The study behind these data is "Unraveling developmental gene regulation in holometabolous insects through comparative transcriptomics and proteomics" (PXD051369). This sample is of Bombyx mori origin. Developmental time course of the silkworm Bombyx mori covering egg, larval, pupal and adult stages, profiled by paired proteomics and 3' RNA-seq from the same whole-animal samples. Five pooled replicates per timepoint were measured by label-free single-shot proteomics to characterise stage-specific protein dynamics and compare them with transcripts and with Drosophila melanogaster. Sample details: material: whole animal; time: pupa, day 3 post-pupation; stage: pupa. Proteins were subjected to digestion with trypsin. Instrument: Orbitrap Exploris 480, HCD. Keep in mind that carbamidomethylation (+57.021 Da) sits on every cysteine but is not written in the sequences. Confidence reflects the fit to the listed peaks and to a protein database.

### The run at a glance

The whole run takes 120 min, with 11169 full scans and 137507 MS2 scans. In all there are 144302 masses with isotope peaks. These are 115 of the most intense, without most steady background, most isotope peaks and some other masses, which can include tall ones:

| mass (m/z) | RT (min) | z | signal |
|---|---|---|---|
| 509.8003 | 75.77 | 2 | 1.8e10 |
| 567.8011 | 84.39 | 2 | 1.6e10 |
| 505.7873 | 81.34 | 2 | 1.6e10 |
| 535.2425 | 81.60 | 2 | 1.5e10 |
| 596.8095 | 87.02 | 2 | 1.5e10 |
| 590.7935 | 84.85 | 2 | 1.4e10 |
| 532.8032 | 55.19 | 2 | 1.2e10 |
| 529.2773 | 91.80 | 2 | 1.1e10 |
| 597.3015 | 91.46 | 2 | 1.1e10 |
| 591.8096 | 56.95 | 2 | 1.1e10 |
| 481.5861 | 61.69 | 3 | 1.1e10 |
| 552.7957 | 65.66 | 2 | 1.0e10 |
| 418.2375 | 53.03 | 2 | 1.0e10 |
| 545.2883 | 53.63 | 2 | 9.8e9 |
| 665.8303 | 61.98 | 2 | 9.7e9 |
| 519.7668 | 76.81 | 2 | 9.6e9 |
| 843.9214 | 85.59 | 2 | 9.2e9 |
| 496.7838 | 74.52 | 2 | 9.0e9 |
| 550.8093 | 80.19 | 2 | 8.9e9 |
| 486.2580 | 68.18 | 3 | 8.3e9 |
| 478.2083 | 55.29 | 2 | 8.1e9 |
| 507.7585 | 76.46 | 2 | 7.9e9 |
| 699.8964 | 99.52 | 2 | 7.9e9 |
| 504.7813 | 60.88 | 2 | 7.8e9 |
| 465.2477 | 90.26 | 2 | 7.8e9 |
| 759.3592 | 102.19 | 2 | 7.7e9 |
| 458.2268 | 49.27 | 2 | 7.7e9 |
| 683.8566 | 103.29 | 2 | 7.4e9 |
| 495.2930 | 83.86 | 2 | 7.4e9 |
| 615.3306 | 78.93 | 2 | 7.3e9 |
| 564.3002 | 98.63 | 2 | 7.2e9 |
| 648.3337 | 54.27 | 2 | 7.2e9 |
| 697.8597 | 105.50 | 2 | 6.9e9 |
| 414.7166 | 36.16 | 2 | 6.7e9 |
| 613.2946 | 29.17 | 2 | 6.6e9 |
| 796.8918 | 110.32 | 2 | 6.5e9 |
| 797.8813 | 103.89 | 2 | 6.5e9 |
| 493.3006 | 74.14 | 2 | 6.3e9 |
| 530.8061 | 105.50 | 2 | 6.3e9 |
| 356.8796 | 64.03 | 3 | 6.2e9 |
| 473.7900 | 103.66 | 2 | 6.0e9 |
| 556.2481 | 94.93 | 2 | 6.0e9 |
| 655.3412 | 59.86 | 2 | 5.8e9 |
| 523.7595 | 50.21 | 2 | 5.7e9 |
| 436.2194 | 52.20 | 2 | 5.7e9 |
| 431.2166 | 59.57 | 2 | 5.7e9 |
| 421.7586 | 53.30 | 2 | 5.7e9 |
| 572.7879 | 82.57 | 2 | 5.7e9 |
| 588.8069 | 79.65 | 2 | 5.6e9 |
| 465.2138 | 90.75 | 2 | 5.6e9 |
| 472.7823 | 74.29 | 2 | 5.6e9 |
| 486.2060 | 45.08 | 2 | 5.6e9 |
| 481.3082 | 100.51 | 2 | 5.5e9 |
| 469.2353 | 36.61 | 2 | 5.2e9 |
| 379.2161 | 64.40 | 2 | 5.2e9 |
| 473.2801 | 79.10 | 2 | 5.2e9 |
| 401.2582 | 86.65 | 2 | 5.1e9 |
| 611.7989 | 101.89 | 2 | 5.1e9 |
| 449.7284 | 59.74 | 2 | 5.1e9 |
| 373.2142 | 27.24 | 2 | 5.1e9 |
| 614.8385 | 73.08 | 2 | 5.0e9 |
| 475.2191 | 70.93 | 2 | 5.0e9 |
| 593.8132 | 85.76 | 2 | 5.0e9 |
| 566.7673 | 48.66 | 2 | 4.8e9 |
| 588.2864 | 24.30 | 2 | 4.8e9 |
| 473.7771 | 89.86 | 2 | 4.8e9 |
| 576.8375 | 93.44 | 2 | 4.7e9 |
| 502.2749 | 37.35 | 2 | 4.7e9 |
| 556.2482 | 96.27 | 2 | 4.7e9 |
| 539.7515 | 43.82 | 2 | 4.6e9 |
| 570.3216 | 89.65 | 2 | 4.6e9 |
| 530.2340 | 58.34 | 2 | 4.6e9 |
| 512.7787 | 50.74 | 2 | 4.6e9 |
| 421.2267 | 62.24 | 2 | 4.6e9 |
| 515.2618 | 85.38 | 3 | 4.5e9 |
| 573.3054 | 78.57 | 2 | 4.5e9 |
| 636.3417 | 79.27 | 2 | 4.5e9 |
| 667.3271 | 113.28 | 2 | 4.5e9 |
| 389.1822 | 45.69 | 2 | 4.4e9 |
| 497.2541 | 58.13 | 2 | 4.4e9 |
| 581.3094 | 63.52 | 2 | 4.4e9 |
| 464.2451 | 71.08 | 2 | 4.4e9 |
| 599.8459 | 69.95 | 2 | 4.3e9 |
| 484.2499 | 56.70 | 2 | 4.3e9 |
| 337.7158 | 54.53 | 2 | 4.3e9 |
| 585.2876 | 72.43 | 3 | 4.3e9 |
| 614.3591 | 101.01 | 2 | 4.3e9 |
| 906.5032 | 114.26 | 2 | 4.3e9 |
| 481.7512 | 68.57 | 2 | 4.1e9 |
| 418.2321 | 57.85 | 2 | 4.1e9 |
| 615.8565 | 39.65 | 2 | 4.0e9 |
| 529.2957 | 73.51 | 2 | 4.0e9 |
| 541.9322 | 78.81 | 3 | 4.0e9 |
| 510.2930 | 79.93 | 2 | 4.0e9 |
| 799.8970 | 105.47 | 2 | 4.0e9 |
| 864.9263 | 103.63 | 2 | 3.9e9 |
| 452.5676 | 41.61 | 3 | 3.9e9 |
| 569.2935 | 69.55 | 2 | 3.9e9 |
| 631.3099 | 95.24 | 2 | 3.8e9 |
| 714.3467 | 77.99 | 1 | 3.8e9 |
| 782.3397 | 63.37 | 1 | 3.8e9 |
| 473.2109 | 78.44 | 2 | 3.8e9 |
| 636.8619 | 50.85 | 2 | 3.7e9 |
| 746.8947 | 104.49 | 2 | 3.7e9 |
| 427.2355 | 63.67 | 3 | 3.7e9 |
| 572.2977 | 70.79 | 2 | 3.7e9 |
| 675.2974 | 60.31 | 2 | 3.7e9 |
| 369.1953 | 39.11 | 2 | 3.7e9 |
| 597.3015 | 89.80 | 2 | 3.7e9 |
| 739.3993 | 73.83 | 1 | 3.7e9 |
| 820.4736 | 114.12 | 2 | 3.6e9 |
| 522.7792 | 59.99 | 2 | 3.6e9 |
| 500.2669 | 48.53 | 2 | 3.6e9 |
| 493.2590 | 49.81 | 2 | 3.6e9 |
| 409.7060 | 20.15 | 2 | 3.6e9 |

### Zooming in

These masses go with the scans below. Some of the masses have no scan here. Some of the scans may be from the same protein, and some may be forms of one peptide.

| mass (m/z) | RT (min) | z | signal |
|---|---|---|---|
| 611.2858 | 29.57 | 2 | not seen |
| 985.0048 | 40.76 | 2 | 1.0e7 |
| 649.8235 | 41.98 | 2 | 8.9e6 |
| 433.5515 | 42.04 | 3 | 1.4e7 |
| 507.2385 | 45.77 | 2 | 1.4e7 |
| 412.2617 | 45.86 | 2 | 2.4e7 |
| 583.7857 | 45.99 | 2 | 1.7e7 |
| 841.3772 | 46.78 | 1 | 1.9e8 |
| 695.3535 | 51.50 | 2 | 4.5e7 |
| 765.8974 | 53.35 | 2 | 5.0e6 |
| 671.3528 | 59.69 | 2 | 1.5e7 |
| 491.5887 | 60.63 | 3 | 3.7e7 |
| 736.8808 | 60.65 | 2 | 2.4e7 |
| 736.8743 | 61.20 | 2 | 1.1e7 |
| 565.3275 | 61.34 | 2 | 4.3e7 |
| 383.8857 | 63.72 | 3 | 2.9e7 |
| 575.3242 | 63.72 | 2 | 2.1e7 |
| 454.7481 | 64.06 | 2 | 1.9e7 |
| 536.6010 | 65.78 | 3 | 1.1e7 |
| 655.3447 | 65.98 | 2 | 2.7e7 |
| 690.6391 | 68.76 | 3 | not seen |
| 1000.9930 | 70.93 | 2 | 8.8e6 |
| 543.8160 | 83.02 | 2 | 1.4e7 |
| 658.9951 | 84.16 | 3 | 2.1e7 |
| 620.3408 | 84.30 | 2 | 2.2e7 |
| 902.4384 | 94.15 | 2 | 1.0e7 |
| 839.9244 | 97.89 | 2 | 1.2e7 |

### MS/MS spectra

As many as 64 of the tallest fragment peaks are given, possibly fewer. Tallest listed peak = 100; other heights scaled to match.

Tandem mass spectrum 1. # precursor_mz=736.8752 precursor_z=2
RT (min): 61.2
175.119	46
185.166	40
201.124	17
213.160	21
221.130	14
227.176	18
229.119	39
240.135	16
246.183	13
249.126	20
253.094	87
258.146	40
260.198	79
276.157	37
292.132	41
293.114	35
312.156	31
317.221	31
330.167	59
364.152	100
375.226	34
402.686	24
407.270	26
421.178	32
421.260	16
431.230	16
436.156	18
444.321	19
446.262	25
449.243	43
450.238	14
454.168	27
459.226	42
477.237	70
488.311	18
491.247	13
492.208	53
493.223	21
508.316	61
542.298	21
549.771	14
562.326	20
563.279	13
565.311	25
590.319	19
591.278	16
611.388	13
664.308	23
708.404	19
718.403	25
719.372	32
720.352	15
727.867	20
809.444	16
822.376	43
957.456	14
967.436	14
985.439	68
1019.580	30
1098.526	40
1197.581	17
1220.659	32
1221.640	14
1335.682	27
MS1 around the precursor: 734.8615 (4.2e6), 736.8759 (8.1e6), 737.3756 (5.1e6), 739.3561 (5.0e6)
Fragment annotation: 253.09 -> b2; 258.15 -> y2-H2O; 276.16 -> y2; 375.23 -> y3; 402.69 -> b9-H2O++; 436.16 -> b5-H2O; 454.17 -> b5; 488.31 -> y4; 493.22 -> b10++; 549.77 -> b11++; 664.31 -> b7; 708.40 -> y6; 727.87 -> precursor-H2O++; 809.44 -> y7; 822.38 -> b9; 967.44 -> b10-H2O; 985.44 -> b10; 1019.58 -> y9; 1098.53 -> b11; 1197.58 -> b12; 1220.66 -> y12; 1335.68 -> y13
Interpretation: HDGGSPITGYIVEK [secure]
Protein: Hemolin (A0A8R2M820)

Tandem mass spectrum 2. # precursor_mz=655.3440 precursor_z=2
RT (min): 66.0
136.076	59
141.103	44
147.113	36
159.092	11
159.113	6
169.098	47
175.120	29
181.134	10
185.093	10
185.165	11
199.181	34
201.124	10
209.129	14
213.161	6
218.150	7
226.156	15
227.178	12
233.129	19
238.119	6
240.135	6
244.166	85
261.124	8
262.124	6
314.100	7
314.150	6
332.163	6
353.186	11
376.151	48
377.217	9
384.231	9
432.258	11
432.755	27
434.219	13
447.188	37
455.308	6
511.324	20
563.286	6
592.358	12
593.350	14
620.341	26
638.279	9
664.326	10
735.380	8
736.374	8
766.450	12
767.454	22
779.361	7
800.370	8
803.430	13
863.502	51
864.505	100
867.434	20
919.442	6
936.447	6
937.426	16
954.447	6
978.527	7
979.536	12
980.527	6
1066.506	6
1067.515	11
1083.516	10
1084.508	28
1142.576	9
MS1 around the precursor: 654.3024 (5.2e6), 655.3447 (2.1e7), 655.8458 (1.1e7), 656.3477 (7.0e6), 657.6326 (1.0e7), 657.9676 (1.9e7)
Fragment annotation: 136.08 -> imm. Y; 141.10 -> a2; 147.11 -> y1; 169.10 -> b2; 226.16 -> y2-H2O; 244.17 -> y2; 314.15 -> b3-H2O; 332.16 -> b3; 376.15 -> int(PYD); 432.26 -> y9++; 447.19 -> b4; 511.32 -> y5; 766.45 -> y8; 863.50 -> y9; 978.53 -> y10
Interpretation: APYDPPSAPGIPK [secure]
Protein: Hemolin (A0A8R2M820)

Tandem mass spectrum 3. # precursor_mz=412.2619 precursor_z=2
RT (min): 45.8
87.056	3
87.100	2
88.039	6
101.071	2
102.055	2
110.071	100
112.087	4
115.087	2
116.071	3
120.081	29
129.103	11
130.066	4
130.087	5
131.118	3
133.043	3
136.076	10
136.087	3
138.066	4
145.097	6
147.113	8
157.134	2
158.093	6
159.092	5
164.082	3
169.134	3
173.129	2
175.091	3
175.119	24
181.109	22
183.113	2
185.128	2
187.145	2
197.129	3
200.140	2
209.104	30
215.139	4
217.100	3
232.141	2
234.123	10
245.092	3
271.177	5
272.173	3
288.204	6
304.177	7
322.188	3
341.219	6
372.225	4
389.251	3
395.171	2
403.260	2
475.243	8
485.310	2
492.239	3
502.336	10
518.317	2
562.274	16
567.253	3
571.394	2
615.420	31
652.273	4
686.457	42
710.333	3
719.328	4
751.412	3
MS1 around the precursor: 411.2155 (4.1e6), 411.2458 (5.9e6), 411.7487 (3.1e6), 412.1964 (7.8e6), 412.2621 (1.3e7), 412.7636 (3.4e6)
Fragment annotation: 110.07 -> imm. H; 112.09 -> imm. R-NH3; 157.13 -> int(AI-CO); 158.09 -> y1-NH3; 175.12 -> y1; 181.11 -> a2; 185.13 -> int(AI); 187.15 -> int(LT-CO); 197.13 -> int(LT-H2O); 209.10 -> b2; 215.14 -> int(LT); 271.18 -> y2-NH3; 288.20 -> y2; 304.18 -> b3-H2O; 322.19 -> b3; 372.23 -> y3-NH3; 389.25 -> y3; 403.26 -> precursor-H2O++; 485.31 -> y4-NH3; 502.34 -> y4; 615.42 -> y5; 686.46 -> y6
Interpretation: HAILTIR [secure]
Protein: Hemolin (A0A8R2M820)

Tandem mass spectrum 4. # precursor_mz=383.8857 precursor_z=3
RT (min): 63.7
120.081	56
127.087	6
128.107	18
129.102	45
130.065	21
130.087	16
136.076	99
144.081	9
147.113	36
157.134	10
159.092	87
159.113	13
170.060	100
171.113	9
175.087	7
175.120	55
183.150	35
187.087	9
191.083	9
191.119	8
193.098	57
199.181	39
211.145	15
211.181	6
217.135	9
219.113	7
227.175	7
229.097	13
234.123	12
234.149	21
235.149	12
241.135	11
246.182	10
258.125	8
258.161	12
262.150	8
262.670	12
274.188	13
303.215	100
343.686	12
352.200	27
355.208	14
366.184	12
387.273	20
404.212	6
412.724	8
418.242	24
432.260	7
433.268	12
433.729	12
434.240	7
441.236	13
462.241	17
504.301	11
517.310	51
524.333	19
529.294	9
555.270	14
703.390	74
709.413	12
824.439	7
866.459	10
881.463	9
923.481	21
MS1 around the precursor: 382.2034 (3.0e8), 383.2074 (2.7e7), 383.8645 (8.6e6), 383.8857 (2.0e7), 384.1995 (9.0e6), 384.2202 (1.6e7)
Fragment annotation: 136.08 -> imm. Y; 159.09 -> imm. W; 171.11 -> int(LG); 175.12 -> y1; 199.18 -> a2; 227.18 -> b2; 303.22 -> y2; 343.69 -> y5-NH3++; 352.20 -> y5++; 418.24 -> y3; 433.73 -> y6++; 462.24 -> y7++; 517.31 -> y4; 703.39 -> y5; 866.46 -> y6; 923.48 -> y7
Interpretation: ILGYWVDKR [secure]
Protein: Hemolin (A0A8R2M820)

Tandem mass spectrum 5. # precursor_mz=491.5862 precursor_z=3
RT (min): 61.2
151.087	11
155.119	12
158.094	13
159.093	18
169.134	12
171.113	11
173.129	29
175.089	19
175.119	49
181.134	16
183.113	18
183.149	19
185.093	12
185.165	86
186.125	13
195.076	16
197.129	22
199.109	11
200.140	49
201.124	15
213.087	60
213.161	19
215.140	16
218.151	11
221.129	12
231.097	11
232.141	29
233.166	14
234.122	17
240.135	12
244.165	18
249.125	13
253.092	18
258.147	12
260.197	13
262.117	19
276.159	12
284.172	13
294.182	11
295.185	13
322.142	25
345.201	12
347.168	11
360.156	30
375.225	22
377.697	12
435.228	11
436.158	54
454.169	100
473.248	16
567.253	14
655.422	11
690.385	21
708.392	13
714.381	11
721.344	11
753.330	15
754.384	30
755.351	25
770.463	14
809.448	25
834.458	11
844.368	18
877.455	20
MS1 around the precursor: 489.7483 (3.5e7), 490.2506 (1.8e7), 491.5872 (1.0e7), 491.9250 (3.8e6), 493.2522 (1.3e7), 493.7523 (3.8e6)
Same neutral mass as scan 1, in a different charge state and at about the same time. The peaks in common include that scan's b2, b5, y2, y3, y6 and y7.
Fragment annotation: 253.09 -> b2; 258.15 -> y2-H2O; 276.16 -> y2; 322.14 -> int(TGY); 375.23 -> y3; 435.23 -> int(ITGY); 436.16 -> b5-H2O; 454.17 -> b5; 690.39 -> y6-H2O; 708.39 -> y6; 809.45 -> y7
Interpretation: HDGGSPITGYIVEK [probable]
Protein: Hemolin (A0A8R2M820)

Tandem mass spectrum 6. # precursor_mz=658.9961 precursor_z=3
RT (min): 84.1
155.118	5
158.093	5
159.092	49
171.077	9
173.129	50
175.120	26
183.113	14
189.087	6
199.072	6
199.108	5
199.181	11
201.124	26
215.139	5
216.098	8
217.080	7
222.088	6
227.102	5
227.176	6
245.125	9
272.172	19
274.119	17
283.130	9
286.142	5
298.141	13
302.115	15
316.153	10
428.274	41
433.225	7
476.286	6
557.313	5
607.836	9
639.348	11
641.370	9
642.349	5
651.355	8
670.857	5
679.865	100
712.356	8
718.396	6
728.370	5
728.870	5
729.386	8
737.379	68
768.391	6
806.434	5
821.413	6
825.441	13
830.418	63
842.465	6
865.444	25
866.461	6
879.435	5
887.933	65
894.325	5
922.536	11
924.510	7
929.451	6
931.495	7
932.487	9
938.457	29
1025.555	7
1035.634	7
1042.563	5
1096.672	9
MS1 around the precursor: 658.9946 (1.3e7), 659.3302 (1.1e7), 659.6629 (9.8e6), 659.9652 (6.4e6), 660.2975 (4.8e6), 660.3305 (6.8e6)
Fragment annotation: 158.09 -> y1-NH3; 159.09 -> imm. W; 171.08 -> int(ST-H2O); 173.13 -> a2; 175.12 -> y1; 183.11 -> b2-H2O; 189.09 -> int(ST); 201.12 -> b2; 272.17 -> y2; 274.12 -> int(DW-CO); 298.14 -> b3-H2O; 302.12 -> int(DW); 316.15 -> b3; 428.27 -> y3; 557.31 -> y9++; 607.84 -> y10++; 642.35 -> y11-H2O++; 651.36 -> y11++; 670.86 -> y12-H2O++; 679.87 -> y12++; 712.36 -> y5-NH3; 728.37 -> y13-H2O++; 728.87 -> y13-NH3++; 729.39 -> y5; 737.38 -> y13++; 821.41 -> y14-H2O++; 825.44 -> y6-NH3; 830.42 -> y14++; 842.47 -> y6; 887.93 -> y15++; 924.51 -> y7-NH3; 929.45 -> y16-H2O++; 938.46 -> y16++; 1025.56 -> y8-NH3
Interpretation: VTDWDGSTATVLWDRPR [secure]
Protein: Hemolin (A0A8R2M820)

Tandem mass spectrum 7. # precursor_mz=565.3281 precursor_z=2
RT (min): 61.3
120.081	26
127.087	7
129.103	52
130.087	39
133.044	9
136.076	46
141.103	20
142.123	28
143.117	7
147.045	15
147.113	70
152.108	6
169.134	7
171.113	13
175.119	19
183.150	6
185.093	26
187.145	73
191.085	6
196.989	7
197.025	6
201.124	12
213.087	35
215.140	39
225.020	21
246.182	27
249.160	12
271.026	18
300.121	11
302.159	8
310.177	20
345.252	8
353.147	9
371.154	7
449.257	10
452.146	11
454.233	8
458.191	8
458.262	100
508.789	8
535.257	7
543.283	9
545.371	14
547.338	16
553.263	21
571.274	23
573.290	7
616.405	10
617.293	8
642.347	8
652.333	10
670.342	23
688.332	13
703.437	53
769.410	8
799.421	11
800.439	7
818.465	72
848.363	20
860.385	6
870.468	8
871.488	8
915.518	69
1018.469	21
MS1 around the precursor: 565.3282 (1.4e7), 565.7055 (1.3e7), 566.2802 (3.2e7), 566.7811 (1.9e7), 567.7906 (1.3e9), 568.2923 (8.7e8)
Fragment annotation: 129.10 -> y1-H2O; 130.09 -> y1-NH3; 147.11 -> y1; 185.09 -> int(PD-CO); 187.15 -> a2; 201.12 -> int(SL); 213.09 -> int(PD); 215.14 -> b2; 246.18 -> y2; 300.12 -> int(PDS); 345.25 -> y3; 449.26 -> y9-H2O++; 458.19 -> int(PDSAS); 458.26 -> y9++; 508.79 -> y10++; 545.37 -> y5; 571.27 -> int(PDSASL); 616.41 -> y6; 703.44 -> y7; 818.47 -> y8; 915.52 -> y9
Interpretation: ITPDSASLVVK [secure]
Protein: Hemolin (A0A8R2M820)
Further peaks fit a co-eluting peptide: IGLCAYSGYK (2+, m/z 566.28): 171.11 -> b2; 310.18 -> y2; 454.23 -> y4; 617.29 -> y5; 688.33 -> y6; 848.36 -> y7; 1018.47 -> y9

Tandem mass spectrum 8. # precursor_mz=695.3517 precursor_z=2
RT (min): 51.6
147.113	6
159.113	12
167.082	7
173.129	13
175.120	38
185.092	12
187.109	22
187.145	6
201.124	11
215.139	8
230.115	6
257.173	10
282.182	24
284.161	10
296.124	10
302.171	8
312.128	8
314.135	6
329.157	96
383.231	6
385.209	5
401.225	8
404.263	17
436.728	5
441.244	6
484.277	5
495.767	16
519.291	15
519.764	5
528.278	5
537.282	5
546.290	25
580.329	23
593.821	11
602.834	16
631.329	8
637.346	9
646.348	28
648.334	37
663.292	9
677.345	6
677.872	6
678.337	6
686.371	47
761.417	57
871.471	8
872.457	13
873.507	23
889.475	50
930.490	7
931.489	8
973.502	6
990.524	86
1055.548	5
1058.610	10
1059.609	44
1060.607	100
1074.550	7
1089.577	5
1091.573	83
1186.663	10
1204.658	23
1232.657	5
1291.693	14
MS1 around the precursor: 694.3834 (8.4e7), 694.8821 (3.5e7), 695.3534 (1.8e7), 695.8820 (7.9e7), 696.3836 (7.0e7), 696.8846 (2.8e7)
Fragment annotation: 147.11 -> y1; 593.82 -> y11++; 873.51 -> y8; 1089.58 -> y10
Interpretation: SDPSEPTSLVQTK at M+1 [uncertain]
Protein: Hemolin (A0A8R2M820), if the peptide is right

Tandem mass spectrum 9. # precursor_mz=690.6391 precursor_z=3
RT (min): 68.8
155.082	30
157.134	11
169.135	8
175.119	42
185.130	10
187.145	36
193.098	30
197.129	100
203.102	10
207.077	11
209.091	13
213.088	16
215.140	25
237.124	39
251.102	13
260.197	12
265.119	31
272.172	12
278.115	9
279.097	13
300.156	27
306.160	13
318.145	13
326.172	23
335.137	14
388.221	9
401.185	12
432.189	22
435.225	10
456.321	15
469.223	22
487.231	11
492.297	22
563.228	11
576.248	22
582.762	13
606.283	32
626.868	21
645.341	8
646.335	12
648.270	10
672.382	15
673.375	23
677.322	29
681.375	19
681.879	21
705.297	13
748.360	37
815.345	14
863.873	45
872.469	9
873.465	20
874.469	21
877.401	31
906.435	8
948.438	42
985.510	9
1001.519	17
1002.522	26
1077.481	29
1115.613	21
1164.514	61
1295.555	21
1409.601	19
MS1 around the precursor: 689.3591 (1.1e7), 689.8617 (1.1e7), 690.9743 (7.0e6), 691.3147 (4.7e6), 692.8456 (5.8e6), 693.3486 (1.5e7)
Fragment annotation: 155.08 -> int(PG); 175.12 -> y1; 187.15 -> a2; 197.13 -> b2-H2O; 215.14 -> b2; 278.12 -> int(YN); 306.16 -> y2; 318.15 -> int(PGY); 326.17 -> b3-H2O; 335.14 -> int(GYN); 432.19 -> int(PGYN); 469.22 -> y3; 563.23 -> int(PGYNM); 576.25 -> y15+++; 582.76 -> y10++; 606.28 -> y4; 677.32 -> y5; 705.30 -> y12++; 748.36 -> y6; 815.35 -> y14++; 863.87 -> y15++; 877.40 -> y7; 948.44 -> y8; 1077.48 -> y9; 1164.51 -> y10; 1295.56 -> y11; 1409.60 -> y12
Interpretation: ITEPGYNMSEAEAAHYMR [secure]
Protein: Hemolin (A0A8R2M820)

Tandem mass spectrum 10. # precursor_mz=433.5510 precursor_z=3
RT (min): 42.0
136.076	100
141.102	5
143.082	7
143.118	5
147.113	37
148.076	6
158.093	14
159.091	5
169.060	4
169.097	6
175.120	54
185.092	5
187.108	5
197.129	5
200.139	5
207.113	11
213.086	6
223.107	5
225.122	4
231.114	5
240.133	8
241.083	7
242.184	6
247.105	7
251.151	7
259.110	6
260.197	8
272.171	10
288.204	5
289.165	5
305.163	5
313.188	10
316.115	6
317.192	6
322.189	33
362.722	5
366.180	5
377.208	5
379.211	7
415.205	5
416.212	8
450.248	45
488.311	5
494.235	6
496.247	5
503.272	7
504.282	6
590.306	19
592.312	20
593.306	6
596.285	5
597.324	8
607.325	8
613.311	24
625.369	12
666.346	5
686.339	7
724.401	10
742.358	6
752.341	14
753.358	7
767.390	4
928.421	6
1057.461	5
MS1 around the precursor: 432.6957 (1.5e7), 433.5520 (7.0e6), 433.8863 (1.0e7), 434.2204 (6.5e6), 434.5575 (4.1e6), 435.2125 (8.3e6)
Fragment annotation: 136.08 -> imm. Y; 158.09 -> y1-NH3; 175.12 -> y1; 242.18 -> b2; 305.16 -> y2-NH3; 316.12 -> int(EGE); 322.19 -> y2; 450.25 -> y3; 596.29 -> y4-NH3; 613.31 -> y4; 686.34 -> b6; 742.36 -> y5; 928.42 -> y7; 1057.46 -> y8
Interpretation: LKEGEEYQFR [secure]
Protein: Hemolin (A0A8R2M820)
Further peaks fit a co-eluting peptide: AAVHDLLK (2+, m/z 433.76): 143.08 -> b2; 147.11 -> y1; 260.20 -> y2; 379.21 -> b4; 488.31 -> y4; 494.24 -> b5; 607.33 -> b6; 625.37 -> y5

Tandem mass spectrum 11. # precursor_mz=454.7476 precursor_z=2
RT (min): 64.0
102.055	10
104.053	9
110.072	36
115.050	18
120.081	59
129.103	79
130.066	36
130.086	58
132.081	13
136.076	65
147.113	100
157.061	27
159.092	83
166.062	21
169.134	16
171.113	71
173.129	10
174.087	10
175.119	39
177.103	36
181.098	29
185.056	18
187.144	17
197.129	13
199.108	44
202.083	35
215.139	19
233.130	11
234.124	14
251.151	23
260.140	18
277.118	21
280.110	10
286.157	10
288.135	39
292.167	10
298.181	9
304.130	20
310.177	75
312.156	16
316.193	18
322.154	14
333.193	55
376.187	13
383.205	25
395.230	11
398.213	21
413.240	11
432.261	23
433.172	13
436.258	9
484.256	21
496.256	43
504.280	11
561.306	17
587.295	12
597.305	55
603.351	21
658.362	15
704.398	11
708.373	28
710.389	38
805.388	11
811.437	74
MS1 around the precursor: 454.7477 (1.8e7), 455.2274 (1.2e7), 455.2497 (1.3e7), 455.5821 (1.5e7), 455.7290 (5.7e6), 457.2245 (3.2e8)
Fragment annotation: 129.10 -> y1-H2O; 130.09 -> y1-NH3; 136.08 -> imm. Y; 147.11 -> y1; 159.09 -> imm. W; 171.11 -> a2; 181.10 -> b2-H2O; 187.14 -> int(TI-CO); 197.13 -> int(TI-H2O); 199.11 -> b2; 215.14 -> int(TI); 260.14 -> int(TW-CO); 288.14 -> int(TW); 292.17 -> y2-H2O; 310.18 -> y2; 395.23 -> b4-H2O; 413.24 -> b4; 496.26 -> y3; 597.31 -> y4; 710.39 -> y5; 811.44 -> y6
Interpretation: PTITWYK [secure]
Protein: Hemolin (A0A8R2M820)

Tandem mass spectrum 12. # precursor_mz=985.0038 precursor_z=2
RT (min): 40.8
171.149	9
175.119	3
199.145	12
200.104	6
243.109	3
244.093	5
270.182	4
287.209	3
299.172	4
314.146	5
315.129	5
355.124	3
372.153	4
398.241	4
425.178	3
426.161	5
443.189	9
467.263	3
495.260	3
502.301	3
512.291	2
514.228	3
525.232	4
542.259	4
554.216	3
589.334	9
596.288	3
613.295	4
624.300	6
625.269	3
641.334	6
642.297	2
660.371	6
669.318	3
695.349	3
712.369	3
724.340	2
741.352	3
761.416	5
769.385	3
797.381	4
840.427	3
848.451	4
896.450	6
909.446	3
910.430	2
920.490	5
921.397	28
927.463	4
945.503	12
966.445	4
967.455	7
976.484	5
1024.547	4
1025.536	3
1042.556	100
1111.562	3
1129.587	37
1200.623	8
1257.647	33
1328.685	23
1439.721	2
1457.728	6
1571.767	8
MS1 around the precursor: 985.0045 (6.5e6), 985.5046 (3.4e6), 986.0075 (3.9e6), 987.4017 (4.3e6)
Fragment annotation: 171.15 -> a2; 199.15 -> b2; 200.10 -> int(AQ); 243.11 -> int(QN); 244.09 -> int(NE); 270.18 -> b3; 299.17 -> int(VAQ); 314.15 -> int(AQN); 315.13 -> int(NEA); 372.15 -> int(QNE); 398.24 -> b4; 443.19 -> int(AQNE); 495.26 -> b5-NH3; 502.30 -> y4; 512.29 -> b5; 589.33 -> y5; 624.30 -> b6-NH3; 641.33 -> b6; 660.37 -> y6; 712.37 -> b7; 761.42 -> y7; 769.39 -> b8; 840.43 -> b9; 848.45 -> y8; 909.45 -> b10-H2O; 910.43 -> b10-NH3; 927.46 -> b10; 945.50 -> y9; 976.48 -> precursor-NH3++; 1024.55 -> y10-H2O; 1025.54 -> y10-NH3; 1042.56 -> y10; 1129.59 -> y11; 1200.62 -> y12; 1257.65 -> y13; 1328.69 -> y14; 1439.72 -> y15-H2O; 1457.73 -> y15; 1571.77 -> y16
Interpretation: VVAQNEAGASPPSTASQQVK [secure]
Protein: Hemolin (A0A8R2M820)

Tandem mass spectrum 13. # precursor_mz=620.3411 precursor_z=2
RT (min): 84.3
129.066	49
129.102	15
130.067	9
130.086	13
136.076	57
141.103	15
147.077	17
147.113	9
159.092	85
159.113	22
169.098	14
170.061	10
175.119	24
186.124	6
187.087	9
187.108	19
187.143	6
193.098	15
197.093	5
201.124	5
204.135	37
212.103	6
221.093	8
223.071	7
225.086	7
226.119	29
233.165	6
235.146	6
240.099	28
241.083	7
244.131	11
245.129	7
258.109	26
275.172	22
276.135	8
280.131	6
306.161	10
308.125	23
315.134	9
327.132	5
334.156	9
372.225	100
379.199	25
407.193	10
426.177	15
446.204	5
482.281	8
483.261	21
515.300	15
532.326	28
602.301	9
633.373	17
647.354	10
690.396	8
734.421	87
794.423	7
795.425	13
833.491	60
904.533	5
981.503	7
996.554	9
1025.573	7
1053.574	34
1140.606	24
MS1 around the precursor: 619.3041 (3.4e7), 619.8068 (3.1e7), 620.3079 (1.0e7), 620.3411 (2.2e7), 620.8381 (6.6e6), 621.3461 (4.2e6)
Fragment annotation: 136.08 -> imm. Y; 159.11 -> a2; 169.10 -> b2-H2O; 175.12 -> y1; 187.11 -> b2; 226.12 -> b3-H2O; 244.13 -> b3; 308.13 -> int(SGY); 379.20 -> a4; 407.19 -> b4; 515.30 -> y4-NH3; 532.33 -> y4; 633.37 -> y5; 734.42 -> y6; 833.49 -> y7; 996.55 -> y8; 1053.57 -> y9; 1140.61 -> y10
Interpretation: VSGYVTTPFLR [secure]
Protein: Hemolin (A0A8R2M820)

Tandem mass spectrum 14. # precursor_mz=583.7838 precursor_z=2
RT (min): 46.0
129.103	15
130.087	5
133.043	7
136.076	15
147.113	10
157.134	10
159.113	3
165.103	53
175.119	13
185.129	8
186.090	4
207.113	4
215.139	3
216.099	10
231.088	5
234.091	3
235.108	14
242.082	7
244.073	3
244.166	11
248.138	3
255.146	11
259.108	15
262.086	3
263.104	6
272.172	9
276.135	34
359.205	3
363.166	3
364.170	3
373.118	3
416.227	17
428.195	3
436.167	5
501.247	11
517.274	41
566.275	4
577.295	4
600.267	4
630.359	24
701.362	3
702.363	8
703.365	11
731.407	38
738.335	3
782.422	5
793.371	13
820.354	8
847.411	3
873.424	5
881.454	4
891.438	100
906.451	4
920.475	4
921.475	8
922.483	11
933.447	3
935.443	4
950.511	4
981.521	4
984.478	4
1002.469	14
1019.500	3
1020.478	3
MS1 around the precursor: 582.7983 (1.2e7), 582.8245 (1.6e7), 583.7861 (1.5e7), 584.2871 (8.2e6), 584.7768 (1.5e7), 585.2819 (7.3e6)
Fragment annotation: 133.04 -> imm. C(cam); 175.12 -> y1; 215.14 -> int(TI); 234.09 -> int(CT-CO); 248.14 -> a2; 255.15 -> y2-NH3; 259.11 -> b2-NH3; 262.09 -> int(CT); 272.17 -> y2; 276.14 -> b2; 359.21 -> y3; 416.23 -> y4; 436.17 -> b3; 501.25 -> y9-H2O++; 517.27 -> y5; 630.36 -> y6; 731.41 -> y7; 873.42 -> y8-H2O; 891.44 -> y8; 1002.47 -> y9-NH3; 1019.50 -> y9
Interpretation: FQCTITGSPR [secure]
Protein: Hemolin (A0A8R2M820)

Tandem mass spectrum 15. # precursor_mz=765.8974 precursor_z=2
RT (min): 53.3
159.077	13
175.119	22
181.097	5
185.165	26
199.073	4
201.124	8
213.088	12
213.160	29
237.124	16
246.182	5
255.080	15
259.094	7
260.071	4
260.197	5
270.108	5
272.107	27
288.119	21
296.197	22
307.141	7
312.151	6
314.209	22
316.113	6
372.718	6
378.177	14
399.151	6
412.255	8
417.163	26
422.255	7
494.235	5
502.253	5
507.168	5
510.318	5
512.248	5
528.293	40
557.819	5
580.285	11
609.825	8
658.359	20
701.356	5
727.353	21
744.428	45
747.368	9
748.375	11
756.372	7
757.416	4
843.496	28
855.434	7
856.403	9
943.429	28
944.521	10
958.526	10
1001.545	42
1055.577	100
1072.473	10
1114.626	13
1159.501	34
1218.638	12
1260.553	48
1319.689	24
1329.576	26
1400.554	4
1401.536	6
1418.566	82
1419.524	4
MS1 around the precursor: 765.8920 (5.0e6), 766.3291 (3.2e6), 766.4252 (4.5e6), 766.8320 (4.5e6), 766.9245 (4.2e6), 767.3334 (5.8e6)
Fragment annotation: 159.08 -> b2; 246.18 -> y2; 270.11 -> b3-H2O; 288.12 -> b3; 399.15 -> b4-H2O; 417.16 -> b4; 557.82 -> y10++; 658.36 -> y5; 856.40 -> b9-NH3; 944.52 -> y8; 1001.55 -> y9; 1114.63 -> y10
Interpretation: TGEEIGGTKPEWVK [secure]
Protein: Hemolin (A0A8R2M820)

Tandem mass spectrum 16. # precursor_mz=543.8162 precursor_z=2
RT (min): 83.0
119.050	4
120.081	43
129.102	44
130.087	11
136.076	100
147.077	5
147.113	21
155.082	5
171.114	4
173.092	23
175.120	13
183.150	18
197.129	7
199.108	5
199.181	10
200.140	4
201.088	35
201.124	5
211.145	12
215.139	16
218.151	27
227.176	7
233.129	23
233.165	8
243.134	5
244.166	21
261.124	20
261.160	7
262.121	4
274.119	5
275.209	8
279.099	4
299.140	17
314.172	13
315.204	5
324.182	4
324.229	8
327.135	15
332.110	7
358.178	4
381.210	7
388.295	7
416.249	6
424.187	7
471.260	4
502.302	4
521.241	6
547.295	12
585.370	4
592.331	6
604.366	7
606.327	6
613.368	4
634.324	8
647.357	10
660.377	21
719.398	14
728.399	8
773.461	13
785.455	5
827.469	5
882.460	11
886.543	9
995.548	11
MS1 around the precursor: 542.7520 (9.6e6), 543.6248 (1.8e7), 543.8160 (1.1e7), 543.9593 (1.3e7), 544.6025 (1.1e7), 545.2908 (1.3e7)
Fragment annotation: 129.10 -> y1-H2O; 130.09 -> y1-NH3; 147.11 -> y1; 173.09 -> a2; 201.09 -> b2; 244.17 -> y2; 314.17 -> b3; 315.20 -> y3; 416.25 -> y4; 547.30 -> y5; 660.38 -> y6; 773.46 -> y7; 886.54 -> y8
Interpretation: AELLIMTAPK [secure]
Protein: Hemolin (A0A8R2M820)

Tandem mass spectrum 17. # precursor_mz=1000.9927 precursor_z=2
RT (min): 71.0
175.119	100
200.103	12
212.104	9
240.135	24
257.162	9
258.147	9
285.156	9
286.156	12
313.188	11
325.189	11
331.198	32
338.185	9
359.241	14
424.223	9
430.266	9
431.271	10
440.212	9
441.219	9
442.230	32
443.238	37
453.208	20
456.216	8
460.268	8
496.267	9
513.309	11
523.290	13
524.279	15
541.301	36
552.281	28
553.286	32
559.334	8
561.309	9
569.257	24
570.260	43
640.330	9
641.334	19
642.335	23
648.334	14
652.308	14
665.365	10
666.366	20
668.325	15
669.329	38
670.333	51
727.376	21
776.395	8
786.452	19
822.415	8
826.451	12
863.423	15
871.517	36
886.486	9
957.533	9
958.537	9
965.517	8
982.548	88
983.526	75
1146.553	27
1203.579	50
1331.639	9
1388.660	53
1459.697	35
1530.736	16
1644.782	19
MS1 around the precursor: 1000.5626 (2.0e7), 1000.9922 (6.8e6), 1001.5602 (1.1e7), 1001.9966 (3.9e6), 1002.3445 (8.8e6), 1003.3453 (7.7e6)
Fragment annotation: 175.12 -> y1; 200.10 -> int(AAG); 240.14 -> b3-H2O; 258.15 -> b3; 285.16 -> int(AVN); 359.24 -> y3; 524.28 -> b6-H2O; 648.33 -> y6; 776.40 -> y7; 863.42 -> y8; 1146.55 -> y10; 1203.58 -> y11; 1331.64 -> y12; 1388.66 -> y13; 1459.70 -> y14; 1530.74 -> y15; 1644.78 -> y16
Interpretation: VSAVNAAGQGPWSQSSDAIR [secure]
Protein: Hemolin (A0A8R2M820)

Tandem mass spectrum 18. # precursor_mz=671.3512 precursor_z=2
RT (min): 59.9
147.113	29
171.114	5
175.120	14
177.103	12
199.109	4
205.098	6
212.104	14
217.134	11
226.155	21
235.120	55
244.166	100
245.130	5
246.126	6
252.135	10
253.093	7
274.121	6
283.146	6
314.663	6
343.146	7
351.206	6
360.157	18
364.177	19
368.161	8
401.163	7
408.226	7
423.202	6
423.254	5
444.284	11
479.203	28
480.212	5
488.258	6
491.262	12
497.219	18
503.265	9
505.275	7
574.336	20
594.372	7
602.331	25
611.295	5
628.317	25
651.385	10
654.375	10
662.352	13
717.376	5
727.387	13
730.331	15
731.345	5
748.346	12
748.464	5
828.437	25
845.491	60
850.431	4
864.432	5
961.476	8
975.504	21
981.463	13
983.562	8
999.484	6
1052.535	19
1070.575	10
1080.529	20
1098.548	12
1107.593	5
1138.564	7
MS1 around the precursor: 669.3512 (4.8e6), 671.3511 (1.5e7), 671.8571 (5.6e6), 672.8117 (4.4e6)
Fragment annotation: 147.11 -> y1; 217.13 -> int(PF-CO); 226.16 -> y2-H2O; 235.12 -> b2; 244.17 -> y2; 245.13 -> int(PF); 252.14 -> int(PPG); 351.21 -> int(PPGV); 360.16 -> int(PFD); 364.18 -> b3-H2O; 423.20 -> b8++; 423.25 -> y9++; 479.20 -> b4-H2O; 497.22 -> b4; 503.27 -> int(PPGPPG); 594.37 -> y6; 651.39 -> y7; 662.35 -> precursor-H2O++; 730.33 -> b7-H2O; 748.35 -> b7; 845.49 -> y9; 981.46 -> b10-H2O; 999.48 -> b10; 1080.53 -> b11-H2O; 1098.55 -> b11; 1107.59 -> y11
Interpretation: HPFDPPGPPGVPK [secure]
Protein: Hemolin (A0A8R2M820)
Further peaks fit a co-eluting peptide: GFYFTVHSQTR (2+, m/z 671.83): 175.12 -> y1; 205.10 -> b2; 368.16 -> b3; 491.26 -> y4; 628.32 -> y5; 727.39 -> y6; 828.44 -> y7; 975.50 -> y8; 1138.56 -> y9

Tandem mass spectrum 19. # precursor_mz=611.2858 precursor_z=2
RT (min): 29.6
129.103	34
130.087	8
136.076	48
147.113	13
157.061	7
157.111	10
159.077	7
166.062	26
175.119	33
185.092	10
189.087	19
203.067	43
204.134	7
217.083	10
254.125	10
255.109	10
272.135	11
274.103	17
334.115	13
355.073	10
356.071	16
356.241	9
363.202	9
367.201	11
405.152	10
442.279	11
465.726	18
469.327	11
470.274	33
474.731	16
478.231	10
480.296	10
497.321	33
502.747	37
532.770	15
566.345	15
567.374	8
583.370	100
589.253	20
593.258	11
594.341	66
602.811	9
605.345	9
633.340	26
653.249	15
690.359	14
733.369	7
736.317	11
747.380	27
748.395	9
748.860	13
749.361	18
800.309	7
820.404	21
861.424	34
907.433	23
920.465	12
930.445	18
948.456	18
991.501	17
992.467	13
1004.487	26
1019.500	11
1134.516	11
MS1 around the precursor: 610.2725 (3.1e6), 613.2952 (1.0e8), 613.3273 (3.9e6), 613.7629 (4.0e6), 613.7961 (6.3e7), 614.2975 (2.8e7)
Fragment annotation: 175.12 -> y1; 189.09 -> a2; 217.08 -> b2; 502.75 -> y9++; 733.37 -> y6; 820.40 -> y7; 907.43 -> y8; 1004.49 -> y9
Interpretation: SEPSSCTTPVR at M+1 [secure]
Protein: Hemolin (A0A8R2M820)

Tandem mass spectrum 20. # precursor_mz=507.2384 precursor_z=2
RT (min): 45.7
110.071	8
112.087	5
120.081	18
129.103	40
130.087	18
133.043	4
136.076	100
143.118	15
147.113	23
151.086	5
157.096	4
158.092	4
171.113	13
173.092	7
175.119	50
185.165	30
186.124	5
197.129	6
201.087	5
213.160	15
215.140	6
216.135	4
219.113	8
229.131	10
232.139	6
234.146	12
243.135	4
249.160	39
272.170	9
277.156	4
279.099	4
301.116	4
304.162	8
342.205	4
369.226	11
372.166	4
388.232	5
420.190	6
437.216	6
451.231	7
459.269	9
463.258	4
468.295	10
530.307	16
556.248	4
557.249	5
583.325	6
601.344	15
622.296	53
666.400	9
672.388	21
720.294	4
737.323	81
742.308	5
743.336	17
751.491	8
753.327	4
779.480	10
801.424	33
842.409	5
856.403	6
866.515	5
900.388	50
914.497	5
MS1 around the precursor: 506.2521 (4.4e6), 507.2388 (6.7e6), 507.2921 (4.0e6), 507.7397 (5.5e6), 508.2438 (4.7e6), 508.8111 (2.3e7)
Fragment annotation: 112.09 -> imm. R-NH3; 120.08 -> imm. F; 136.08 -> imm. Y; 158.09 -> y1-NH3; 175.12 -> y1; 249.16 -> a2; 277.16 -> b2; 279.10 -> int(YD); 301.12 -> int(DGQ); 420.19 -> y3-NH3; 437.22 -> y3; 622.30 -> y5; 720.29 -> y6-NH3; 737.32 -> y6; 900.39 -> y7
Interpretation: IYDGQFDR [secure]
Protein: Hemolin (A0A8R2M820)
Further peaks fit a co-eluting peptide: VLEAAAAAAAR (2+, m/z 507.29): 213.16 -> b2; 342.21 -> b3; 388.23 -> y4; 459.27 -> y5; 530.31 -> y6; 601.34 -> y7; 801.42 -> y9

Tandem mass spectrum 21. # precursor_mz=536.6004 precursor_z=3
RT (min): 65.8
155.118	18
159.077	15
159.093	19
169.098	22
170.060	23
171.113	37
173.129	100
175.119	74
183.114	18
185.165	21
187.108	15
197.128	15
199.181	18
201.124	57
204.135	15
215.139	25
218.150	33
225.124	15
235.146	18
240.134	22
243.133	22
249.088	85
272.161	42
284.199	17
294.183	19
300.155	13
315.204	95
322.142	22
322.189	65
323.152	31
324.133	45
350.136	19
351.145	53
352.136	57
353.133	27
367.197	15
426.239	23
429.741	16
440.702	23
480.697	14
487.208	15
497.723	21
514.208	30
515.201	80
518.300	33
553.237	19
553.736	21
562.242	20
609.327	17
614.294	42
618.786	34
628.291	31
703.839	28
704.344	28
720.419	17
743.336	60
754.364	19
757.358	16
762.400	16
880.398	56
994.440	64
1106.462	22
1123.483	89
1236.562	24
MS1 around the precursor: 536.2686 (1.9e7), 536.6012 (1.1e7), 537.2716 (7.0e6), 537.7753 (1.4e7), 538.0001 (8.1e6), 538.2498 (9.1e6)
Fragment annotation: 159.08 -> int(TG); 171.11 -> int(GL); 173.13 -> a2; 175.12 -> y1; 183.11 -> b2-H2O; 201.12 -> b2; 215.14 -> int(IE-CO); 225.12 -> int(IE-H2O); 240.13 -> b3-H2O; 243.13 -> int(IE); 272.16 -> int(TGL); 284.20 -> int(GLI); 322.19 -> y2; 440.70 -> y6++; 497.72 -> y7++; 553.24 -> y8-H2O++; 553.74 -> y8-NH3++; 562.24 -> y8++; 614.29 -> y4; 618.79 -> y9++; 703.84 -> y11++; 704.34 -> y11++ isotope; 743.34 -> y5; 754.36 -> y12++; 880.40 -> y6; 994.44 -> y7; 1106.46 -> y8-NH3; 1123.48 -> y8; 1236.56 -> y9
Interpretation: VTGLIENHEYEFR at M+1 [secure]
Protein: Hemolin (A0A8R2M820)

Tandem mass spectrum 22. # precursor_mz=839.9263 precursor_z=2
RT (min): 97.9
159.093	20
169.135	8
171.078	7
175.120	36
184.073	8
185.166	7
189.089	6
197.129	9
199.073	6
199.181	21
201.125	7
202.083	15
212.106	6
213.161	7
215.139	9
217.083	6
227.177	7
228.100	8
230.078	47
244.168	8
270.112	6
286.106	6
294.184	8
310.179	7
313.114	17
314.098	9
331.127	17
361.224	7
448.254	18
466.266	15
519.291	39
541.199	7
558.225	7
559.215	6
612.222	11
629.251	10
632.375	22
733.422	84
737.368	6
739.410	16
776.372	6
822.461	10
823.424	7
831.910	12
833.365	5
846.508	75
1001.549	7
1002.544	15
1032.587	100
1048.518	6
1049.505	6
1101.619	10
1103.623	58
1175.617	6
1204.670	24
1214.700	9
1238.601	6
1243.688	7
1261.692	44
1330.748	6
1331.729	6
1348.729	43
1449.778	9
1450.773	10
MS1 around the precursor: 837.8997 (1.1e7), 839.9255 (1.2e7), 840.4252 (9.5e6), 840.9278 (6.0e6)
Fragment annotation: 159.09 -> imm. W; 171.08 -> int(TS-H2O); 175.12 -> y1; 189.09 -> int(TS); 197.13 -> int(IT-H2O); 199.07 -> int(DT-H2O); 202.08 -> a2; 215.14 -> int(IT); 217.08 -> int(DT); 230.08 -> b2; 313.11 -> b3-H2O; 314.10 -> b3-NH3; 331.13 -> b3; 361.22 -> y3; 448.25 -> y4; 519.29 -> y5; 629.25 -> b7-H2O; 632.38 -> y6; 733.42 -> y7; 846.51 -> y8; 1032.59 -> y9; 1103.62 -> y10; 1204.67 -> y11; 1243.69 -> y12-H2O; 1261.69 -> y12; 1348.73 -> y13; 1449.78 -> y14; 1450.77 -> y14 isotope
Interpretation: NDTSGTAWITIASSVR [secure]
Protein: Hemolin (A0A8R2M820)

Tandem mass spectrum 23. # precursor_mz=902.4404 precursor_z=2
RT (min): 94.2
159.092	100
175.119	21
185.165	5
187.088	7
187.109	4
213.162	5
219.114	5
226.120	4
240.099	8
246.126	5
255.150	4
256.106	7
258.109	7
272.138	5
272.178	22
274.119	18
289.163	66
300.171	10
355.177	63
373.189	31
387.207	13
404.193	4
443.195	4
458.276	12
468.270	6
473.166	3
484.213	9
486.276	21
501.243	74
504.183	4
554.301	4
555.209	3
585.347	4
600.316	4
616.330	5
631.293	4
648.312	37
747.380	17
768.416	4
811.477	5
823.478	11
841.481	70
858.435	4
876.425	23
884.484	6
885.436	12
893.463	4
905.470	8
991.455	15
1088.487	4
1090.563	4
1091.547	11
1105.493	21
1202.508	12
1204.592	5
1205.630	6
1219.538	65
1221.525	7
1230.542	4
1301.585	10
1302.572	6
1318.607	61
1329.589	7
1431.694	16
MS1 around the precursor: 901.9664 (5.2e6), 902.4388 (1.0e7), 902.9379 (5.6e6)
Fragment annotation: 159.09 -> imm. W; 175.12 -> y1; 185.17 -> int(IV-CO); 187.11 -> b2; 213.16 -> int(IV); 246.13 -> int(SW-CO); 272.14 -> y2-NH3; 272.18 -> int(WI-CO); 274.12 -> int(SW); 289.16 -> y2; 300.17 -> int(WI); 355.18 -> b3-H2O; 373.19 -> b3; 387.21 -> int(SWI); 404.19 -> y3; 458.28 -> a4; 473.17 -> int(NNDE); 484.21 -> y4-NH3; 486.28 -> b4; 501.24 -> y4; 585.35 -> b5; 631.29 -> y5-NH3; 648.31 -> y5; 747.38 -> y6; 876.43 -> y7; 991.46 -> y8; 1105.49 -> y9; 1202.51 -> y10-NH3; 1219.54 -> y10; 1301.59 -> y11-NH3; 1318.61 -> y11; 1431.69 -> y12
Interpretation: VSWIVNNDEVFPDNR [secure]
Protein: Hemolin (A0A8R2M820)

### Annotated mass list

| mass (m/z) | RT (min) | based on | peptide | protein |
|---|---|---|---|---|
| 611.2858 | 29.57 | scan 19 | SEPSSCTTPVR at M+1 | Hemolin (A0A8R2M820) |
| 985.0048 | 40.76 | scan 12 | VVAQNEAGASPPSTASQQVK | Hemolin (A0A8R2M820) |
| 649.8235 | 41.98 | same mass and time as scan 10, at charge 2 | LKEGEEYQFR | Hemolin (A0A8R2M820) |
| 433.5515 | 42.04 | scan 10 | LKEGEEYQFR | Hemolin (A0A8R2M820) |
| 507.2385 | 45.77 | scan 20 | IYDGQFDR | Hemolin (A0A8R2M820) |
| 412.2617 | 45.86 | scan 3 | HAILTIR | Hemolin (A0A8R2M820) |
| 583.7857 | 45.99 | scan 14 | FQCTITGSPR | Hemolin (A0A8R2M820) |
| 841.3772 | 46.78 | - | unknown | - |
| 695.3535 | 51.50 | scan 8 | SDPSEPTSLVQTK at M+1 (uncertain) | Hemolin (A0A8R2M820), if the peptide is right |
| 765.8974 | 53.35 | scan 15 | TGEEIGGTKPEWVK | Hemolin (A0A8R2M820) |
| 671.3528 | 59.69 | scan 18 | HPFDPPGPPGVPK | Hemolin (A0A8R2M820) |
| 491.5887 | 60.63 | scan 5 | HDGGSPITGYIVEK | Hemolin (A0A8R2M820) |
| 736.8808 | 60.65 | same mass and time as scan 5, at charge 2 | HDGGSPITGYIVEK | Hemolin (A0A8R2M820) |
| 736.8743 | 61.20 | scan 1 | HDGGSPITGYIVEK | Hemolin (A0A8R2M820) |
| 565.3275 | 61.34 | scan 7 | ITPDSASLVVK | Hemolin (A0A8R2M820) |
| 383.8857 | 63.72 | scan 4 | ILGYWVDKR | Hemolin (A0A8R2M820) |
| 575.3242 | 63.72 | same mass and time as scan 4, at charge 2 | ILGYWVDKR | Hemolin (A0A8R2M820) |
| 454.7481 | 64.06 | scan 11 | PTITWYK | Hemolin (A0A8R2M820) |
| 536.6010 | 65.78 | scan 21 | VTGLIENHEYEFR at M+1 | Hemolin (A0A8R2M820) |
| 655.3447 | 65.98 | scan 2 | APYDPPSAPGIPK | Hemolin (A0A8R2M820) |
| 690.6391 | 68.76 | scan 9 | ITEPGYNMSEAEAAHYMR | Hemolin (A0A8R2M820) |
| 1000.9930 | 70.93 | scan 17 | VSAVNAAGQGPWSQSSDAIR | Hemolin (A0A8R2M820) |
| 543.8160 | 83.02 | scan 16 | AELLIMTAPK | Hemolin (A0A8R2M820) |
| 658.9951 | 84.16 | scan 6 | VTDWDGSTATVLWDRPR | Hemolin (A0A8R2M820) |
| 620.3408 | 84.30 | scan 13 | VSGYVTTPFLR | Hemolin (A0A8R2M820) |
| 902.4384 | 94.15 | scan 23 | VSWIVNNDEVFPDNR | Hemolin (A0A8R2M820) |
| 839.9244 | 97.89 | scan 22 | NDTSGTAWITIASSVR | Hemolin (A0A8R2M820) |

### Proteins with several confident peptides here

- Scans 1, 2, 3, 4, 5, 6, 7, 9, 10, 11, 12, 13, 14, 15, 16, 17, 18, 19, 20, 21, 22 and 23: 21 peptides of Hemolin (A0A8R2M820). These scans cover residues 7478-7487, 7568-7578, 7660-7670, 7706-7718, 7736-7749, 7772-7804, 7845-7859, 8015-8031, 8190-8214, 8437-8452, 8493-8505, 8529-8537, 8572-8591, 8620-8636, 8686-8695, 8751-8757, 9029-9046 and 9255-9262 of its 9878 residues. Scan 8 may belong here too.